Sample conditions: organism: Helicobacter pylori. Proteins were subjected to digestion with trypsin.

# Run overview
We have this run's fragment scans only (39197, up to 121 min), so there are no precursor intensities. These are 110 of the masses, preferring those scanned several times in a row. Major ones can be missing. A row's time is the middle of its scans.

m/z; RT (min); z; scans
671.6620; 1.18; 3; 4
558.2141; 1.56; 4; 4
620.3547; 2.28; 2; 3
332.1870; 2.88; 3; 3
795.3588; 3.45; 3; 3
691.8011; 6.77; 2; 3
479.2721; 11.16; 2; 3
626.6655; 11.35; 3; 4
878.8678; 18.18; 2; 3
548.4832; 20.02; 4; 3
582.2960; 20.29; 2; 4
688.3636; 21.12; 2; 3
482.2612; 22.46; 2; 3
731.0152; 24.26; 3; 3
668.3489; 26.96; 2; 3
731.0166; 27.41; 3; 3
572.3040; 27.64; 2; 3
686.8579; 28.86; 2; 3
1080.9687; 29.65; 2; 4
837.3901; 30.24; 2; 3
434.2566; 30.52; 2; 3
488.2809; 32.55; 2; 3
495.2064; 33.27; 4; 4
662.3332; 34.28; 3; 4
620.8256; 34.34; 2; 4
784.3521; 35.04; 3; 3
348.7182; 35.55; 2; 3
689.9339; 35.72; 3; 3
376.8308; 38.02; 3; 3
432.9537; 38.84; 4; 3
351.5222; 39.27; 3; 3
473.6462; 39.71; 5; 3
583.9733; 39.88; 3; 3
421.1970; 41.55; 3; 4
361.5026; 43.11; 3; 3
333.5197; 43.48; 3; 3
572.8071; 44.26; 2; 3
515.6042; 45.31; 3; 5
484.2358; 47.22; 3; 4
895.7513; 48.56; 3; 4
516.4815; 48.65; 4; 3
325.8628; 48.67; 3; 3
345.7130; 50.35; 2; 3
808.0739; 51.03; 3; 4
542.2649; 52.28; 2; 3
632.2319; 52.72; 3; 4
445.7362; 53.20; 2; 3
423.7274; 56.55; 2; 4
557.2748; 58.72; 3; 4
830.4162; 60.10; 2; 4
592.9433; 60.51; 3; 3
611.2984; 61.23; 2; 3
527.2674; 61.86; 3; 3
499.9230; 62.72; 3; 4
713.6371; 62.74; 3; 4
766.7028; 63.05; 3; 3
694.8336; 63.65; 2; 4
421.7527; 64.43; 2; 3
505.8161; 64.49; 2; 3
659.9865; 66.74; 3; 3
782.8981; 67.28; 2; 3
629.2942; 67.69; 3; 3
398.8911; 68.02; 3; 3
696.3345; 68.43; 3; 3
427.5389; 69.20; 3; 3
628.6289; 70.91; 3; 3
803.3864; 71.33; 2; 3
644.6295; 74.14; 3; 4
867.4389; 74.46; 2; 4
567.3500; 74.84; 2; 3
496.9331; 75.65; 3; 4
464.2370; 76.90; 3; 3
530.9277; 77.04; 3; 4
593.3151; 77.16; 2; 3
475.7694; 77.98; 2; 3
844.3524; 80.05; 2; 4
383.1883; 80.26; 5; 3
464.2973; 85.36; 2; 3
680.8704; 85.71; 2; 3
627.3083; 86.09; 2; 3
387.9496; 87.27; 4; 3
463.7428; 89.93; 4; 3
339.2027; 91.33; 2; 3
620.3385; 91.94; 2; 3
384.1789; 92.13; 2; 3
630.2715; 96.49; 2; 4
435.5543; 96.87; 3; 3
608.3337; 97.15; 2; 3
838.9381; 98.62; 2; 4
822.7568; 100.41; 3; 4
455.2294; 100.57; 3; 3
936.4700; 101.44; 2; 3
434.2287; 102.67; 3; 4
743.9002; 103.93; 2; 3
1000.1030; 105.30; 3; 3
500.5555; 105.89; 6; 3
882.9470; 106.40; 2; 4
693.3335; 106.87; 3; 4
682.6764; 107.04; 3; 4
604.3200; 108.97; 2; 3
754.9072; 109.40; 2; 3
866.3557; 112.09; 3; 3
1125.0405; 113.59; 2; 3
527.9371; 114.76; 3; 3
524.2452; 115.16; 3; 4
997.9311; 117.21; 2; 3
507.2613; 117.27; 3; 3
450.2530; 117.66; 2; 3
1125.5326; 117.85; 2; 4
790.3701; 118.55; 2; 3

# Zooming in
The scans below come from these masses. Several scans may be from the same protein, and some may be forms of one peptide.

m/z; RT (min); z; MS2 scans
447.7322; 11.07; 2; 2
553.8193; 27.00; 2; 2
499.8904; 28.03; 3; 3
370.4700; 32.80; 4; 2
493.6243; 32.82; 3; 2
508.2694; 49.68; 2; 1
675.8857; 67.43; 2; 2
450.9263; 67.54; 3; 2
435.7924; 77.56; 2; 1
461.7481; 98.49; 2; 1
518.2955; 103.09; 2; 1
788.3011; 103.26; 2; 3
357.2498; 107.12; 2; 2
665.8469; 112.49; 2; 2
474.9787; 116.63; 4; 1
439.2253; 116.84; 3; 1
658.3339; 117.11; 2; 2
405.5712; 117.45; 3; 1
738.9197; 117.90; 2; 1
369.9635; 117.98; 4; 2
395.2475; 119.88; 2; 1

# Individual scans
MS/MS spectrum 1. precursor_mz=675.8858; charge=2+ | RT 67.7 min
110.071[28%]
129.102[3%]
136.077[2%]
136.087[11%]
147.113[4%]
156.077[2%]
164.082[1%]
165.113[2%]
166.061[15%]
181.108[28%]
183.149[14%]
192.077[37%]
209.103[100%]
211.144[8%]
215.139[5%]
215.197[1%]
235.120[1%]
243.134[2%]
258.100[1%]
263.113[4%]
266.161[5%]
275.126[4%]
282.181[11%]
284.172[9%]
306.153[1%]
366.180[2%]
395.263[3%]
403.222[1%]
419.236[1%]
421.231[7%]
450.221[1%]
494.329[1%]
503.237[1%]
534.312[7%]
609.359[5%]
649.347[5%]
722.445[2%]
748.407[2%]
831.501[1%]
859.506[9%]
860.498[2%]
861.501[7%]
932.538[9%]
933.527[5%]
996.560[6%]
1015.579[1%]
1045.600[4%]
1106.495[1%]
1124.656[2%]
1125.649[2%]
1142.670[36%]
Leading candidate: AHPLALVDLHHK
Certainty: confident
Peak identities:
- 147.113: y1
- 284.172: y2
- 421.231: y3
- 534.312: y4
- 649.347: y5
- 748.407: y6
- 861.501: y7
- 932.538: y8
- 1045.600: y9
- 1142.670: y10
- 209.103: b2
- 306.153: b3
- 419.236: b4
- 129.102: y1-H2O
- 266.161: y2-H2O
- 403.222: y3-H2O
- 1124.656: y10-H2O
- 1125.649: y10-NH3
- 181.108: a2
- 183.149: internal PL-CO
- 211.144: internal PL
- 235.120: internal HP
- 275.126: internal HH
- 282.181: internal PLA
- 366.180: internal DLH
- 395.263: internal PLAL
- 503.237: internal DLHH
- 609.359: internal PLALVD
- 110.071: immonium H

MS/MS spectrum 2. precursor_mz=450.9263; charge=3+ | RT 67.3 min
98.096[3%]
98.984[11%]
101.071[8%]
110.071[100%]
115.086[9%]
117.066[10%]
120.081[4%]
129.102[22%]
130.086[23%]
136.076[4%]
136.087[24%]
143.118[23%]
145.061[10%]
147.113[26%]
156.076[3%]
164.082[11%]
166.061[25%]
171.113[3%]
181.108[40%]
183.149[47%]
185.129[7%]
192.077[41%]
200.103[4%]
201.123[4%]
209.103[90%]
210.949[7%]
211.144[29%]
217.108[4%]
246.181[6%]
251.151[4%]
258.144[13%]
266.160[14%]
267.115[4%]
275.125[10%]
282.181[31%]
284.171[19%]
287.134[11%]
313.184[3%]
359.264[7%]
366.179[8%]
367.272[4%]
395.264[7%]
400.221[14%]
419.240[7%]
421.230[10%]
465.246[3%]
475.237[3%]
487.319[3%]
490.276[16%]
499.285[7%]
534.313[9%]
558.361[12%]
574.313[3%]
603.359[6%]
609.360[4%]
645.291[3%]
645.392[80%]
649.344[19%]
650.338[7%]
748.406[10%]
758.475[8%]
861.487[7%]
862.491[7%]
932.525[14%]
Same neutral mass as scan 1, in a different charge state and at about the same time. The peaks in common include scan 1's y1, y2, y3, y4, y5, y6, y7 and y8.
Leading candidate: AHPLALVDLHHK
Certainty: confident
Peak identities:
- 147.113: y1
- 284.171: y2
- 421.230: y3
- 534.313: y4
- 649.344: y5
- 748.406: y6
- 861.487: y7
- 932.525: y8
- 209.103: b2
- 419.240: b4
- 490.276: b5
- 603.359: b6
- 129.102: y1-H2O
- 130.086: y1-NH3
- 266.160: y2-H2O
- 400.221: b8-H2O++
- 181.108: a2
- 183.149: internal PL-CO
- 185.129: internal LA
- 211.144: internal PL
- 251.151: internal LH
- 275.125: internal HH
- 282.181: internal PLA
- 366.179: internal DLH
- 395.264: internal PLAL
- 465.246: internal VDLH
- 609.360: internal PLALVD
- 110.071: immonium H
- 862.491: y7 13C
Probably co-isolated: SGISAQLVK, 2+, precursor 451.77. Ions: b2 145.061, y2 246.181, b3 258.144, y3 359.264, y4 487.319, y5 558.361, y6 645.392, y7 758.475

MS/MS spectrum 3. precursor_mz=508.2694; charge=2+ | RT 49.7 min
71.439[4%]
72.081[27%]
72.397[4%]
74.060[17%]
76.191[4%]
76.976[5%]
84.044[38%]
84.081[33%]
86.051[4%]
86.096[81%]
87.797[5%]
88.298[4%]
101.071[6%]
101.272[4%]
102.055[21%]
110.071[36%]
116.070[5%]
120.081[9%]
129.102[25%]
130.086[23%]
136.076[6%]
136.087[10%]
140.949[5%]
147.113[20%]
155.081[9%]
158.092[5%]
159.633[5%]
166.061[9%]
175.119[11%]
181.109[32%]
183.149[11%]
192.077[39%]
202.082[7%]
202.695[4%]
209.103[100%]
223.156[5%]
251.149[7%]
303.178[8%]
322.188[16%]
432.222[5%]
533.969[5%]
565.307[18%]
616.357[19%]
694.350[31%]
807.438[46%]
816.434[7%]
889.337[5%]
Leading candidate: AHLEYLNR
Certainty: leaning
Peak identities:
- 175.119: y1
- 565.307: y4
- 694.350: y5
- 807.438: y6
- 209.103: b2
- 322.188: b3
- 158.092: y1-NH3
- 181.109: a2
- 223.156: internal HL-CO
- 251.149: internal HL
- 84.044: immonium E-H2O
- 86.096: immonium L/I
- 102.055: immonium E
- 110.071: immonium H
- 136.076: immonium Y

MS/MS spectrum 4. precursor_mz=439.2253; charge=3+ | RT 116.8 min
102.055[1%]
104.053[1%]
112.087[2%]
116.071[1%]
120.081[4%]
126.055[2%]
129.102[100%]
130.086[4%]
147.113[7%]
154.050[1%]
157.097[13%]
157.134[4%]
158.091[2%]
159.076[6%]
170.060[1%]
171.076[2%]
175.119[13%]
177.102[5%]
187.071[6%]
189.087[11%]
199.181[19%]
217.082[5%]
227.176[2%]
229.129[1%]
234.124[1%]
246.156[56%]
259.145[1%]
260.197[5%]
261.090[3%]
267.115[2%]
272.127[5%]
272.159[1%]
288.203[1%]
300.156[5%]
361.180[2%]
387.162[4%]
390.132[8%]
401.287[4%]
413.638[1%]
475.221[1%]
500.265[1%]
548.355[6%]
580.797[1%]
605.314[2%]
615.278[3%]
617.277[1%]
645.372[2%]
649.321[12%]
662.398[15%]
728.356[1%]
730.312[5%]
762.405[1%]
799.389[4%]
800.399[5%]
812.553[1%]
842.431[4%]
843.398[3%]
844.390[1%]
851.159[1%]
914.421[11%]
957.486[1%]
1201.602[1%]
Leading candidate: GVDALLDDRDAR
Certainty: confident
Peak identities:
- 175.119: y1
- 246.156: y2
- 361.180: y3
- 259.145: y4++
- 157.097: b2
- 272.127: b3
- 799.389: b8
- 158.091: y1-NH3
- 229.129: y2-NH3
- 615.278: y5-NH3
- 730.312: y6-NH3
- 843.398: y7-NH3
- 129.102: a2
- 159.076: internal DA-CO
- 187.071: internal DA
- 199.181: internal LL-CO
- 227.176: internal LL
- 300.156: internal DAL
- 387.162: internal DDR
- 112.087: immonium R-NH3

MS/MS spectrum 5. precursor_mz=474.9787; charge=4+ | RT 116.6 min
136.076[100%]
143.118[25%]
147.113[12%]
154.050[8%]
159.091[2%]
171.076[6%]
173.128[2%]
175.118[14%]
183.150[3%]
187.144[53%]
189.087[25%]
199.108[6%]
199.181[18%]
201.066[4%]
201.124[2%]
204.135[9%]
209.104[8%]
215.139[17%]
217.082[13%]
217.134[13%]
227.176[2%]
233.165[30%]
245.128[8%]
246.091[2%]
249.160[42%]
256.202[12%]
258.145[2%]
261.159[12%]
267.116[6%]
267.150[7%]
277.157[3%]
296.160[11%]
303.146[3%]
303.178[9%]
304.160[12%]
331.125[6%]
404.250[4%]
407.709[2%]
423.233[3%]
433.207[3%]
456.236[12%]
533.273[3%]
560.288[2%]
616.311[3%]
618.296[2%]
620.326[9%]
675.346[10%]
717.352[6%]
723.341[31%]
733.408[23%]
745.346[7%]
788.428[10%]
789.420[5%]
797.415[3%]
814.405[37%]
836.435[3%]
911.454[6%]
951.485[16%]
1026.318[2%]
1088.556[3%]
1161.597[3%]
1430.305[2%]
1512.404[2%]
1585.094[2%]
Leading candidate: YISENMAHYINKEER
Certainty: confident
Peak identities:
- 175.118: y1
- 304.160: y2
- 433.207: y3
- 675.346: y5
- 788.428: y6
- 951.485: y7
- 1088.556: y8
- 277.157: b2
- 249.160: a2
- 331.125: internal SEN
- 136.076: immonium Y

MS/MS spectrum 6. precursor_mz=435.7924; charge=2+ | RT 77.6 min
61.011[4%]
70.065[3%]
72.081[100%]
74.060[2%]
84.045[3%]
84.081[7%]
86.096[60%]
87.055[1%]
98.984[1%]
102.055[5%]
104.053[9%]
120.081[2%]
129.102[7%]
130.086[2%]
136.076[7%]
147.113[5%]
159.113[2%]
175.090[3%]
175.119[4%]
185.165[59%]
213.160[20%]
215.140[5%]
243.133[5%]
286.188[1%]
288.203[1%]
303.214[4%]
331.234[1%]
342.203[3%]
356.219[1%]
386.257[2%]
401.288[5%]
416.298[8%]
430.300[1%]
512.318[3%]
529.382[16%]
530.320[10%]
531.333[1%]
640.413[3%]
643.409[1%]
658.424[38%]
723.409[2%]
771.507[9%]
Leading candidate: VLEILRK
Certainty: confident
Peak identities:
- 147.113: y1
- 303.214: y2
- 416.298: y3
- 529.382: y4
- 658.424: y5
- 771.507: y6
- 386.257: y6++
- 213.160: b2
- 342.203: b3
- 129.102: y1-H2O
- 130.086: y1-NH3
- 286.188: y2-NH3
- 640.413: y5-H2O
- 185.165: a2
- 215.140: internal LE-CO
- 243.133: internal LE
- 356.219: internal LEI
- 512.318: internal EILR
- 72.081: immonium V
- 84.045: immonium E-H2O
- 84.081: immonium K-NH3
- 86.096: immonium L/I
- 102.055: immonium E

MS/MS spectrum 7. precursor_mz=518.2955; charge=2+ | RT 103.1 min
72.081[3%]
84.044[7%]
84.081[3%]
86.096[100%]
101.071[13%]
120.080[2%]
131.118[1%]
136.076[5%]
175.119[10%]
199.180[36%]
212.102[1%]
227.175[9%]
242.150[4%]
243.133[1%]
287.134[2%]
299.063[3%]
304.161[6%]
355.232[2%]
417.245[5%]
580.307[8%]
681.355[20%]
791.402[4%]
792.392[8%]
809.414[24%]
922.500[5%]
Leading candidate: ILQTYIER
Certainty: confident
Peak identities:
- 175.119: y1
- 304.161: y2
- 417.245: y3
- 580.307: y4
- 681.355: y5
- 809.414: y6
- 922.500: y7
- 227.175: b2
- 355.232: b3
- 287.134: y2-NH3
- 791.402: y6-H2O
- 792.392: y6-NH3
- 199.180: a2
- 242.150: internal LQ
- 243.133: internal IE
- 84.044: immonium E-H2O
- 86.096: immonium L/I
- 101.071: immonium Q
- 136.076: immonium Y

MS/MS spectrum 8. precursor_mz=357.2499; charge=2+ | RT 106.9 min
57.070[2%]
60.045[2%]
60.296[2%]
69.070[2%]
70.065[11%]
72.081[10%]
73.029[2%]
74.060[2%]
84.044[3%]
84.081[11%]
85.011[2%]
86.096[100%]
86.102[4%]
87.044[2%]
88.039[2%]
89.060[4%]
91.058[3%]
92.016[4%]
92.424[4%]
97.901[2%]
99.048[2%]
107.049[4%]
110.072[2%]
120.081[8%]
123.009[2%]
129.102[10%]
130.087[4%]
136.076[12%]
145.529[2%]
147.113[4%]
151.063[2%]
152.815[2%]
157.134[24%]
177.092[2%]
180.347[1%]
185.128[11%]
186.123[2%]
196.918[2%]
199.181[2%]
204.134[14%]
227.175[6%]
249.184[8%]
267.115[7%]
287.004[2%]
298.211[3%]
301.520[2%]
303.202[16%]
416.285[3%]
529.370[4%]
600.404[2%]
Leading candidate: LALIVGK
Certainty: confident
Peak identities:
- 147.113: y1
- 204.134: y2
- 303.202: y3
- 416.285: y4
- 529.370: y5
- 600.404: y6
- 185.128: b2
- 298.211: b3
- 129.102: y1-H2O
- 130.087: y1-NH3
- 186.123: y2-H2O
- 157.134: a2
- 199.181: internal LI-CO
- 227.175: internal LI
- 72.081: immonium V
- 84.081: immonium K-NH3
- 86.096: immonium L/I

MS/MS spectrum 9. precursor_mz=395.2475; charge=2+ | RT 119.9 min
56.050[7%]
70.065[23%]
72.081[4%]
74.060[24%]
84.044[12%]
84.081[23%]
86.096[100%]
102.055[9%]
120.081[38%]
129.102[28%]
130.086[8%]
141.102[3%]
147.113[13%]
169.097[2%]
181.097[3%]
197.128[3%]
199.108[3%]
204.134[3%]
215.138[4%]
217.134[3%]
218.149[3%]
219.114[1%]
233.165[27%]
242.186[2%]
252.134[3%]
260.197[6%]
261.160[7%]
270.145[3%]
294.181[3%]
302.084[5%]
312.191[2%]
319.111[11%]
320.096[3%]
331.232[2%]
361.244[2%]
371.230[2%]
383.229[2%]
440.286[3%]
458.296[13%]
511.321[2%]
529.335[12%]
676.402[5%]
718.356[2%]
Leading candidate: LFAPTLK
Certainty: fairly confident
Also possible: LFAPTIK [doubtful]
The I/L forms fit the peaks equally well.
Peak identities, taking the likeliest candidate:
- 147.113: y1
- 260.197: y2
- 361.244: y3
- 458.296: y4
- 529.335: y5
- 676.402: y6
- 261.160: b2
- 129.102: y1-H2O
- 130.086: y1-NH3
- 242.186: y2-H2O
- 440.286: y4-H2O
- 511.321: y5-H2O
- 233.165: a2
- 141.102: internal AP-CO
- 169.097: internal AP
- 181.097: internal PT-H2O
- 197.128: internal TL-H2O
- 199.108: internal PT
- 215.138: internal TL
- 219.114: internal FA
- 252.134: internal APT-H2O
- 270.145: internal APT
- 294.181: internal PTL-H2O
- 312.191: internal PTL
- 383.229: internal APTL
- 70.065: immonium P
- 74.060: immonium T
- 84.081: immonium K-NH3
- 86.096: immonium L/I
- 120.081: immonium F

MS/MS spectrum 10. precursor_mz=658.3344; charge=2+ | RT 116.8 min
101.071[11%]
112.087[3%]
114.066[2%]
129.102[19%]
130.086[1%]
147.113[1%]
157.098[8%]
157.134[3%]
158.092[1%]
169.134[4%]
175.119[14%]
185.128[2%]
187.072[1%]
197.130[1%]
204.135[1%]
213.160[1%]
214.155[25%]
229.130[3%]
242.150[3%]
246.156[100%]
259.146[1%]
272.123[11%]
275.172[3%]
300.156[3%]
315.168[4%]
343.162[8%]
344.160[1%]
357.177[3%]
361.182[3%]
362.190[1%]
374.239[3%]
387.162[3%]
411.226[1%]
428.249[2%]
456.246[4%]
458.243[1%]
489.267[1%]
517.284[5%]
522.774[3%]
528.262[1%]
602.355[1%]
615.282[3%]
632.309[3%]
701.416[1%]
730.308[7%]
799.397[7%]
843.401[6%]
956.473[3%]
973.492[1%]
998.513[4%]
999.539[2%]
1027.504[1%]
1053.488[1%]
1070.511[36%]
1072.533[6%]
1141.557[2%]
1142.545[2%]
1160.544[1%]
The same neutral mass as scan 4, in a different charge state and at about the same time. The peaks in common include scan 4's b2, b3, y1, y2 and y3.
Leading candidate: GVDALLDDRDAR
Certainty: confident
Peak identities:
- 175.119: y1
- 246.156: y2
- 361.182: y3
- 517.284: y4
- 632.309: y5
- 973.492: y8
- 522.774: y9++
- 157.098: b2
- 272.123: b3
- 343.162: b4
- 456.246: b5
- 1070.511: b10
- 1141.557: b11
- 158.092: y1-NH3
- 229.130: y2-NH3
- 344.160: y3-NH3
- 615.282: y5-NH3
- 730.308: y6-NH3
- 843.401: y7-NH3
- 956.473: y8-NH3
- 1027.504: y9-NH3
- 1142.545: y10-NH3
- 1053.488: b10-NH3
- 129.102: a2
- 315.168: a4
- 428.249: a5
- 157.134: internal AL-CO
- 185.128: internal AL
- 187.072: internal DA
- 300.156: internal DAL
- 387.162: internal DDR
- 112.087: immonium R-NH3

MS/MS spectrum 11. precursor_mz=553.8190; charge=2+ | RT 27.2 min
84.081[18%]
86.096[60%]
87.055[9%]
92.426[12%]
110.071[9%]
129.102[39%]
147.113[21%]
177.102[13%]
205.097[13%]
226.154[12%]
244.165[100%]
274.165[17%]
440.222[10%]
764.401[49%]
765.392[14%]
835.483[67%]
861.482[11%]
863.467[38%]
Leading candidate: [Carbamidomethyl]-RPEPLNVPK
Certainty: tentative
Also possible: RPE[Carbamidomethyl]PLNVPK [doubtful]
The fragments leave the site open.
Peak identities, taking the likeliest candidate:
- 147.113: y1
- 244.165: y2
- 440.222: b3
- 764.401: b6
- 863.467: b7
- 129.102: y1-H2O
- 226.154: y2-H2O
- 84.081: immonium K-NH3
- 86.096: immonium L/I
- 87.055: immonium N

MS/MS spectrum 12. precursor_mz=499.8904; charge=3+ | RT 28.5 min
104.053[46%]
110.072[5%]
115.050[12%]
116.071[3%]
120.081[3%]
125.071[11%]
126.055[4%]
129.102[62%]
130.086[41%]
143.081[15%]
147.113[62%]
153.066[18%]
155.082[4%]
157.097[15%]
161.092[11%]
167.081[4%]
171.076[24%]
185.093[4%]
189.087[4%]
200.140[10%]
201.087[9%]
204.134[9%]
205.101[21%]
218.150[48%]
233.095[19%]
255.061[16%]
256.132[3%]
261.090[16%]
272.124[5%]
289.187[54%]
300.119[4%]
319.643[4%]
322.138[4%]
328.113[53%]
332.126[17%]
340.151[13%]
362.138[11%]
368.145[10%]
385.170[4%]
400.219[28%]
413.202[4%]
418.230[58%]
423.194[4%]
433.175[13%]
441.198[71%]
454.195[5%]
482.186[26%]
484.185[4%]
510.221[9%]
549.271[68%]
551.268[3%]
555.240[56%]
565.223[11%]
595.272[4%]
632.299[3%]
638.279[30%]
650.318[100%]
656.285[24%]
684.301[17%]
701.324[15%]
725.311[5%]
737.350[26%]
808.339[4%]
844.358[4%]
Leading candidate: unassigned

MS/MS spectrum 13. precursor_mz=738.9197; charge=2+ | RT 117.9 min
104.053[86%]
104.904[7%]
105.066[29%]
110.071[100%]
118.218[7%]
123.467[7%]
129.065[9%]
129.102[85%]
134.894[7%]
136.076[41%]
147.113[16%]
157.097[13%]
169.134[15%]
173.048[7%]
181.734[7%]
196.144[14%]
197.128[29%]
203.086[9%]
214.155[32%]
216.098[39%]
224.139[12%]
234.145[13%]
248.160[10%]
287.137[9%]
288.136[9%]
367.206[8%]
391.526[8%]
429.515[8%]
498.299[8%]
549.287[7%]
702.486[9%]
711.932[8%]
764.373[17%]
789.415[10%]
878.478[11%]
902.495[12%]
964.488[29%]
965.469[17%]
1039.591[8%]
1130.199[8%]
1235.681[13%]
Leading candidate: QLPVHLYQIHTK
Certainty: confident
Peak identities:
- 147.113: y1
- 248.160: y2
- 498.299: y4
- 789.415: y6
- 902.495: y7
- 1235.681: y10
- 129.102: y1-H2O
- 367.206: y3-H2O
- 224.139: b2-H2O
- 214.155: a2
- 110.071: immonium H
- 136.076: immonium Y

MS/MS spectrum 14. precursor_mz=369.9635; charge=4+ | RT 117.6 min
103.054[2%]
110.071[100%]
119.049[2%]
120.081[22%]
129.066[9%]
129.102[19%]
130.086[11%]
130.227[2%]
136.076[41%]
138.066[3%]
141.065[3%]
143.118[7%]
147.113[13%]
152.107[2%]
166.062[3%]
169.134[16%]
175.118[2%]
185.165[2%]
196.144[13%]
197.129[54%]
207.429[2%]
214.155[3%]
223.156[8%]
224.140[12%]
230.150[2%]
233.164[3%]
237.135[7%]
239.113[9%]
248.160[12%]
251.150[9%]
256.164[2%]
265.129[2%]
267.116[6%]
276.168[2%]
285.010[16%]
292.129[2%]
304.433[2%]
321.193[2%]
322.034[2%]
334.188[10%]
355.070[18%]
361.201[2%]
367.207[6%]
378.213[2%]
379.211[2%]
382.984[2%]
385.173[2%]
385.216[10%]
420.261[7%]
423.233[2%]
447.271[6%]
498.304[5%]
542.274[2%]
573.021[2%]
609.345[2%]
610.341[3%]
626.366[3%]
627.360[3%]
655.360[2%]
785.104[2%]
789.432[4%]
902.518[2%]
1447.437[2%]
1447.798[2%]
Same neutral mass as scan 13, at another charge and at about the same time. The peaks in common include that scan's y1, y2, y4 and y6.
Leading candidate: QLPVHLYQIHTK
Certainty: confident
Peak identities:
- 147.113: y1
- 248.160: y2
- 385.216: y3
- 498.304: y4
- 626.366: y5
- 789.432: y6
- 902.518: y7
- 129.102: y1-H2O
- 130.086: y1-NH3
- 230.150: y2-H2O
- 367.207: y3-H2O
- 609.345: y5-NH3
- 224.140: b2-H2O
- 321.193: b3-H2O
- 420.261: b4-H2O
- 214.155: a2
- 169.134: internal PV-CO
- 197.129: internal PV
- 223.156: internal HL-CO
- 237.135: internal VH
- 239.113: internal HT
- 251.150: internal HL
- 292.129: internal YQ
- 334.188: internal PVH
- 379.211: internal QIH
- 447.271: internal LPVH
- 542.274: internal HLYQ
- 110.071: immonium H
- 136.076: immonium Y

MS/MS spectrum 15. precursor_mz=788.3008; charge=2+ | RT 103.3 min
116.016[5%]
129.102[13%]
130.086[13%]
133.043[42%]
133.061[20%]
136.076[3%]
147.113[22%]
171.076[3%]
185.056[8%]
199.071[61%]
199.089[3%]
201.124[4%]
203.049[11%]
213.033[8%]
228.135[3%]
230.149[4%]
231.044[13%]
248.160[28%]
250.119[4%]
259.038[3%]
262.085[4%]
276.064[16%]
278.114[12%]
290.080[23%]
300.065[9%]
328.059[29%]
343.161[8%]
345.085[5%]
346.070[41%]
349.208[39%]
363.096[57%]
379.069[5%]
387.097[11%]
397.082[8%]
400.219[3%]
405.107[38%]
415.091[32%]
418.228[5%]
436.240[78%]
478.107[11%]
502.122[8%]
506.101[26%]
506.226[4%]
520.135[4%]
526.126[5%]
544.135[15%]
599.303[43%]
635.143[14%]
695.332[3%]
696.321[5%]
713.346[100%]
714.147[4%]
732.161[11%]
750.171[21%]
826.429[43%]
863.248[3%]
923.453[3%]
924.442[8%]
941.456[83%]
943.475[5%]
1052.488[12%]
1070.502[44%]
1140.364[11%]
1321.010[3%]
Leading candidate: C[Pyro-carbamidomethyl]SDC[Carbamidomethyl]EDINYSTTK
Certainty: leaning
Peak identities:
- 147.113: y1
- 248.160: y2
- 349.208: y3
- 436.240: y4
- 599.303: y5
- 713.346: y6
- 826.429: y7
- 941.456: y8
- 1070.502: y9
- 231.044: b2
- 346.070: b3
- 506.101: b4
- 635.143: b5
- 750.171: b6
- 863.248: b7
- 1140.364: b9
- 129.102: y1-H2O
- 130.086: y1-NH3
- 230.149: y2-H2O
- 418.228: y4-H2O
- 695.332: y6-H2O
- 696.321: y6-NH3
- 923.453: y8-H2O
- 1052.488: y9-H2O
- 213.033: b2-H2O
- 328.059: b3-H2O
- 732.161: b6-H2O
- 116.016: a1
- 203.049: a2
- 478.107: a4
- 228.135: internal IN
- 250.119: internal NY-CO
- 262.085: internal C[Carbamidomethyl]E-CO
- 276.064: internal DC[Carbamidomethyl]
- 278.114: internal NY
- 290.080: internal C[Carbamidomethyl]E
- 343.161: internal DIN
- 345.085: internal SDC[Carbamidomethyl]-H2O
- 363.096: internal SDC[Carbamidomethyl]
- 387.097: internal DC[Carbamidomethyl]E-H2O
- 405.107: internal DC[Carbamidomethyl]E
- 506.226: internal DINY
- 520.135: internal DC[Carbamidomethyl]ED
- 133.043: immonium C(cam)
- 136.076: immonium Y

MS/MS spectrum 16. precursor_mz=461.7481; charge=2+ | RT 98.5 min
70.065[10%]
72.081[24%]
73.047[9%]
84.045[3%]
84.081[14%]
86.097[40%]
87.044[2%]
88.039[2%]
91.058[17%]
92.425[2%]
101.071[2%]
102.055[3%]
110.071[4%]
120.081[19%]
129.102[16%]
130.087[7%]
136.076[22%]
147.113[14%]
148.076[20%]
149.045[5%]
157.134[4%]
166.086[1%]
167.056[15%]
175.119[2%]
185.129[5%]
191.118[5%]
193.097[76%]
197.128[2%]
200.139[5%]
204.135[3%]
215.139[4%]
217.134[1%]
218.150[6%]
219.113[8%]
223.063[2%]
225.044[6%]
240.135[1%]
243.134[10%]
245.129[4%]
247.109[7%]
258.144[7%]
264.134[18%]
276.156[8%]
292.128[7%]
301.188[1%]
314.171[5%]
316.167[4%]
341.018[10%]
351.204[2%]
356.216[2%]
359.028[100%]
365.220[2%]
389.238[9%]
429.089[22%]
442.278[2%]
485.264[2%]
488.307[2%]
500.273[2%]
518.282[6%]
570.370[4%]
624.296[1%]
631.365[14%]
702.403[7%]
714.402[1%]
Leading candidate: [Carbamidomethyl]-YAIEIEK
Certainty: fairly confident
Peak identities:
- 147.113: y1
- 276.156: y2
- 389.238: y3
- 518.282: y4
- 631.365: y5
- 702.403: y6
- 292.128: b2
- 129.102: y1-H2O
- 130.087: y1-NH3
- 258.144: y2-H2O
- 500.273: y4-H2O
- 193.097: a1
- 264.134: a2
- 314.171: internal AIE
- 356.216: internal IEI
- 84.045: immonium E-H2O
- 84.081: immonium K-NH3
- 86.097: immonium L/I
- 102.055: immonium E
- 136.076: immonium Y

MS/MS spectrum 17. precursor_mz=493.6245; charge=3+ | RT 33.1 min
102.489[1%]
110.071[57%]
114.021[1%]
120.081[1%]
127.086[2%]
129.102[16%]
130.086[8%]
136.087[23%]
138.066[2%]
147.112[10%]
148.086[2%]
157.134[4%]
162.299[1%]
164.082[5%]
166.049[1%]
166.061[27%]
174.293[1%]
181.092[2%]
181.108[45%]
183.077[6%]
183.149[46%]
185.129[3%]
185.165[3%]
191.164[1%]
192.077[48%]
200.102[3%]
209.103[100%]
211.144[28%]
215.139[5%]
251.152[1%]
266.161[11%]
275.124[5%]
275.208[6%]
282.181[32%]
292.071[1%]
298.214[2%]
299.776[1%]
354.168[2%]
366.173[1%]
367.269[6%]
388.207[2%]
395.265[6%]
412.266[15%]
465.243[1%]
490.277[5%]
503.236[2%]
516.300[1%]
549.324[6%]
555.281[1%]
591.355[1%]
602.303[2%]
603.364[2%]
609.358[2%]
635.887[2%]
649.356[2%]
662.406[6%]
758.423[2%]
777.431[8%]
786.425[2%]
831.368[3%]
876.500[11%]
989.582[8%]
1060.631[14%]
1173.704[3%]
Against scan 2, the neutral mass is about 128.09 Da heavier. Shared peaks include that scan's b2, b5, b6 and y1. Shifted by that mass: that scan's y2 to 412.266 (y3 here), y3 to 549.324 (y4 here), y4 to 662.406 (y5 here), y5 to 777.431 (y6 here), y6 to 876.500 (y7 here).
Leading candidate: AHPLALVDLHHKK
Certainty: confident
Peak identities:
- 147.112: y1
- 275.208: y2
- 412.266: y3
- 549.324: y4
- 662.406: y5
- 777.431: y6
- 876.500: y7
- 989.582: y8
- 1060.631: y9
- 1173.704: y10
- 635.887: y11++
- 209.103: b2
- 490.277: b5
- 603.364: b6
- 129.102: y1-H2O
- 130.086: y1-NH3
- 181.108: a2
- 157.134: internal LA-CO
- 183.149: internal PL-CO
- 185.129: internal LA
- 211.144: internal PL
- 266.161: internal HK
- 275.124: internal HH
- 282.181: internal PLA
- 298.214: internal LAL
- 388.207: internal LHH
- 395.265: internal PLAL
- 465.243: internal VDLH
- 503.236: internal DLHH
- 516.300: internal LHHK
- 609.358: internal PLALVD
- 110.071: immonium H

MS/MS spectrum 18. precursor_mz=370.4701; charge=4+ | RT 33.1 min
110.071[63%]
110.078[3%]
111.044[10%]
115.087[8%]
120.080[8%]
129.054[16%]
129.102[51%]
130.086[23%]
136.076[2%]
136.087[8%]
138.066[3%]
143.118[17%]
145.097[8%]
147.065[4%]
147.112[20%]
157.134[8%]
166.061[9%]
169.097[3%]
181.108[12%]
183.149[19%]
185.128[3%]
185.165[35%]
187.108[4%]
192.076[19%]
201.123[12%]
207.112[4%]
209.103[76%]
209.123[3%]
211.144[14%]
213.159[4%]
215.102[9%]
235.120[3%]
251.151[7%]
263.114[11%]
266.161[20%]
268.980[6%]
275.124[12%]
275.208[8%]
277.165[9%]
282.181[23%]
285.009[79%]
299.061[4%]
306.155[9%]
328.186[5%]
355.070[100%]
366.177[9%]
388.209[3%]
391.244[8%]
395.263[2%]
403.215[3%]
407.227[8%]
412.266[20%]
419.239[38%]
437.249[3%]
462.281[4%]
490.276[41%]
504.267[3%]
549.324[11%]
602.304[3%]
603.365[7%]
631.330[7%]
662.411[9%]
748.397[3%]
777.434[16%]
Same neutral mass as scan 17, at another charge and at about the same time. Recurring here: that scan's b5, b6, y1, y2, y3, y4, y5 and y6.
Leading candidate: AHPLALVDLHHKK
Certainty: confident
Peak identities:
- 147.112: y1
- 275.208: y2
- 412.266: y3
- 549.324: y4
- 662.411: y5
- 777.434: y6
- 209.103: b2
- 306.155: b3
- 419.239: b4
- 490.276: b5
- 603.365: b6
- 129.102: y1-H2O
- 130.086: y1-NH3
- 181.108: a2
- 391.244: a4
- 462.281: a5
- 282.181: internal PLA
- 328.186: internal LVD
- 366.177: internal DLH
- 388.209: internal LHH
- 395.263: internal PLAL
- 110.071: immonium H

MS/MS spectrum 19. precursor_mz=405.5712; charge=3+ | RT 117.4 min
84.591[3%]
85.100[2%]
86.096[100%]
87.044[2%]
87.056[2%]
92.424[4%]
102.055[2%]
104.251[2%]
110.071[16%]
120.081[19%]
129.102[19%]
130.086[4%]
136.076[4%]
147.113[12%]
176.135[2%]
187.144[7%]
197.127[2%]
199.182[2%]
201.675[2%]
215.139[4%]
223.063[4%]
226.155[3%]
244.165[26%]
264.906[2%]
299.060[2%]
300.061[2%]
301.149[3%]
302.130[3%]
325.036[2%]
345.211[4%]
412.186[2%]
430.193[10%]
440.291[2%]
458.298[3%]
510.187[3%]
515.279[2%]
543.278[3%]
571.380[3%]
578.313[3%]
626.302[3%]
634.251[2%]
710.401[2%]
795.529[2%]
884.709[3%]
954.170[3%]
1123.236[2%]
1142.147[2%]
Leading candidate: KGDEITLLTPK
Certainty: leaning
Also possible: KGDEITILTPK [doubtful]
The I/L forms fit the peaks equally well.
Peak identities, taking the likeliest candidate:
- 147.113: y1
- 244.165: y2
- 345.211: y3
- 458.298: y4
- 571.380: y5
- 301.149: b3
- 430.193: b4
- 543.278: b5
- 129.102: y1-H2O
- 130.086: y1-NH3
- 226.155: y2-H2O
- 440.291: y4-H2O
- 412.186: b4-H2O
- 626.302: b6-H2O
- 515.279: a5
- 187.144: internal IT-CO
- 197.127: internal IT-H2O
- 215.139: internal IT
- 86.096: immonium L/I
- 102.055: immonium E

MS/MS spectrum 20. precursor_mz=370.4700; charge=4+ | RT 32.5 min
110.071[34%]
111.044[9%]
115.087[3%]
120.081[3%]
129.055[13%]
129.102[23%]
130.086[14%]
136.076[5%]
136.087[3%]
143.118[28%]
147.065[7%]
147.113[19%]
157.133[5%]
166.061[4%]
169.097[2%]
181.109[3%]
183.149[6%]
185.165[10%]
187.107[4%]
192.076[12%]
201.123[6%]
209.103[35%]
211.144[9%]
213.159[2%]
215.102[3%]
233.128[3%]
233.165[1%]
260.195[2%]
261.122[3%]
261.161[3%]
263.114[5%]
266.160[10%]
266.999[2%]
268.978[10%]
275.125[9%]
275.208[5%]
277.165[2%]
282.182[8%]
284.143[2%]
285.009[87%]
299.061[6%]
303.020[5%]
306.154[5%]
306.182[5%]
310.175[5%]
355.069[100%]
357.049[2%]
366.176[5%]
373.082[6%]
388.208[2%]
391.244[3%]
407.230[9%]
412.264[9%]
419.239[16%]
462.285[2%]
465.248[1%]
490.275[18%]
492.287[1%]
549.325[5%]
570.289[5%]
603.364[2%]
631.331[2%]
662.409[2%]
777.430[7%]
The same precursor as scan 18. The peaks in common include scan 18's b5, b6, y1, y2, y3, y4, y5 and y6.
Leading candidate: AHPLALVDLHHKK
Certainty: confident
Peak identities:
- 147.113: y1
- 275.208: y2
- 412.264: y3
- 549.325: y4
- 662.409: y5
- 777.430: y6
- 209.103: b2
- 306.154: b3
- 419.239: b4
- 490.275: b5
- 603.364: b6
- 129.102: y1-H2O
- 130.086: y1-NH3
- 181.109: a2
- 391.244: a4
- 462.285: a5
- 282.182: internal PLA
- 366.176: internal DLH
- 388.208: internal LHH
- 465.248: internal VDLH
- 110.071: immonium H

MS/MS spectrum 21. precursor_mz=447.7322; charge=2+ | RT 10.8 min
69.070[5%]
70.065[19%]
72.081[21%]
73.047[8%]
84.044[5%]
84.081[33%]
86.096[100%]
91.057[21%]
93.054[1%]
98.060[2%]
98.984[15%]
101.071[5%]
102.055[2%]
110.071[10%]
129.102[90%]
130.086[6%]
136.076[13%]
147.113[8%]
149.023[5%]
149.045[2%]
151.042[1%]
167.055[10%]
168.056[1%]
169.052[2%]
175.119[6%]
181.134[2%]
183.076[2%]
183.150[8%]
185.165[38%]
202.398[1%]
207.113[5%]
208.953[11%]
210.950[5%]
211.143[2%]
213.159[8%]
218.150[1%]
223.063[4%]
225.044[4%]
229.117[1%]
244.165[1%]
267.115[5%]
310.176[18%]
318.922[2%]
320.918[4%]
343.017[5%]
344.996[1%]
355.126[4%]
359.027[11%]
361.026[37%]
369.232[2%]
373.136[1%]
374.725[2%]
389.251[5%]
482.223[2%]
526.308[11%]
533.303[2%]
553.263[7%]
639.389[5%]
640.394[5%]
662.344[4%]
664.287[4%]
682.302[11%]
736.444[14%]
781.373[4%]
Leading candidate: IVEAGDYK
Certainty: confident
Peak identities:
- 147.113: y1
- 310.176: y2
- 482.223: y4
- 553.263: y5
- 682.302: y6
- 781.373: y7
- 213.159: b2
- 129.102: y1-H2O
- 130.086: y1-NH3
- 664.287: y6-H2O
- 185.165: a2
- 373.136: internal EAGD
- 72.081: immonium V
- 84.044: immonium E-H2O
- 84.081: immonium K-NH3
- 86.096: immonium L/I
- 102.055: immonium E
- 136.076: immonium Y

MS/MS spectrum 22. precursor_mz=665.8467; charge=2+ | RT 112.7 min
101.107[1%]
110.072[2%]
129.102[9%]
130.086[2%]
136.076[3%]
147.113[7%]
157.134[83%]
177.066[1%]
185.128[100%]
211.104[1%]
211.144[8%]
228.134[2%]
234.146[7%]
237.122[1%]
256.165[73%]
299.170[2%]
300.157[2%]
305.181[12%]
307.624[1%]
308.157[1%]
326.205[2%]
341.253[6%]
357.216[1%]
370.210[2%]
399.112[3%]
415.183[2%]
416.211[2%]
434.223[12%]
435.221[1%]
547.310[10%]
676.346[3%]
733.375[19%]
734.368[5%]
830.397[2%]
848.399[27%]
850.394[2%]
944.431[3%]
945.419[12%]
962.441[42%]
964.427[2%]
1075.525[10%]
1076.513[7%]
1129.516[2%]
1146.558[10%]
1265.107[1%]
Leading candidate: ALALNN[Deamidated]GEIEASK
Certainty: confident
Peak identities:
- 147.113: y1
- 234.146: y2
- 305.181: y3
- 434.223: y4
- 547.310: y5
- 676.346: y6
- 733.375: y7
- 848.399: y8
- 962.441: y9
- 1075.525: y10
- 1146.558: y11
- 185.128: b2
- 256.165: b3
- 129.102: y1-H2O
- 130.086: y1-NH3
- 416.211: y4-H2O
- 830.397: y8-H2O
- 944.431: y9-H2O
- 945.419: y9-NH3
- 157.134: a2
- 228.134: internal LN
- 299.170: internal ALN
- 300.157: internal GEI
- 415.183: internal N[Deamidated]GEI
- 101.107: immonium K

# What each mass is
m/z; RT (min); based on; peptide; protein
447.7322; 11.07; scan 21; IVEAGDYK; Metal-dependent hydrolase (A0A7K1NYB4)
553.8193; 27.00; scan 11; [Carbamidomethyl]-RPEPLNVPK (only a guess); proS, if the peptide is right
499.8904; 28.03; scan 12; unlabelled; -
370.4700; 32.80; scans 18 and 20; AHPLALVDLHHKK; ppsA
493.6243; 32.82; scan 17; AHPLALVDLHHKK; ppsA
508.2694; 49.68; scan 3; AHLEYLNR (uncertain); Pseudouridine synthase (A0ABD7CCW5) (or a close relative), if the peptide is right
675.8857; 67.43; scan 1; AHPLALVDLHHK; ppsA
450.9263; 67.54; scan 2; AHPLALVDLHHK; ppsA
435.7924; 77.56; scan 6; VLEILRK; ppsA
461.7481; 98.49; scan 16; [Carbamidomethyl]-YAIEIEK; ppsA
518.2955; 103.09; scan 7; ILQTYIER; site-specific DNA-methyltransferase (adenine-specific) (A0A1A9H808)
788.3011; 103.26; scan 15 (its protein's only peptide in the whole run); C[Pyro-carbamidomethyl]SDC[Carbamidomethyl]EDINYSTTK (uncertain); rpmG, if the peptide is right (rests on one peptide)
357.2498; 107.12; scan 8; LALIVGK; a variant or close relative of proS
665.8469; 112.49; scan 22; ALALNN[Deamidated]GEIEASK; Metal-dependent hydrolase (A0A7K1NYB4)
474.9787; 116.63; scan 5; YISENMAHYINKEER; a variant or close relative of site-specific DNA-methyltransferase (adenine-specific) (A0A1A9H808)
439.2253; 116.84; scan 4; GVDALLDDRDAR; proS
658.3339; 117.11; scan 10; GVDALLDDRDAR; proS
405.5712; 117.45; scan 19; KGDEITLLTPK (I or L uncertain); Pseudouridine synthase (A0ABD7CCW5)
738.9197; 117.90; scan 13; QLPVHLYQIHTK; proS
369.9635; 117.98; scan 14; QLPVHLYQIHTK; proS
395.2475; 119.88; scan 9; LFAPTLK; proS

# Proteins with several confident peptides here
- Scans 1, 2, 6, 16, 17, 18 and 20: 4 peptides of Phosphoenolpyruvate synthase (ppsA, P56070). These scans cover residues 300-306, 531-543 and 667-673 of its 812 residues.
- Scans 4, 8, 9, 10, 13 and 14: 4 peptides of Proline--tRNA ligase (proS, P56124) or of its close relatives. Scan 11 may belong here too.
- Scans 5 and 7: 2 peptides of site-specific DNA-methyltransferase (adenine-specific) (AA973_02425, A0A1A9H808) or of its close relatives.
- Scans 21 and 22: 2 peptides of Metal-dependent hydrolase (F7218_00820, A0A7K1NYB4). These scans cover residues 31-38 and 357-369 of its 409 residues.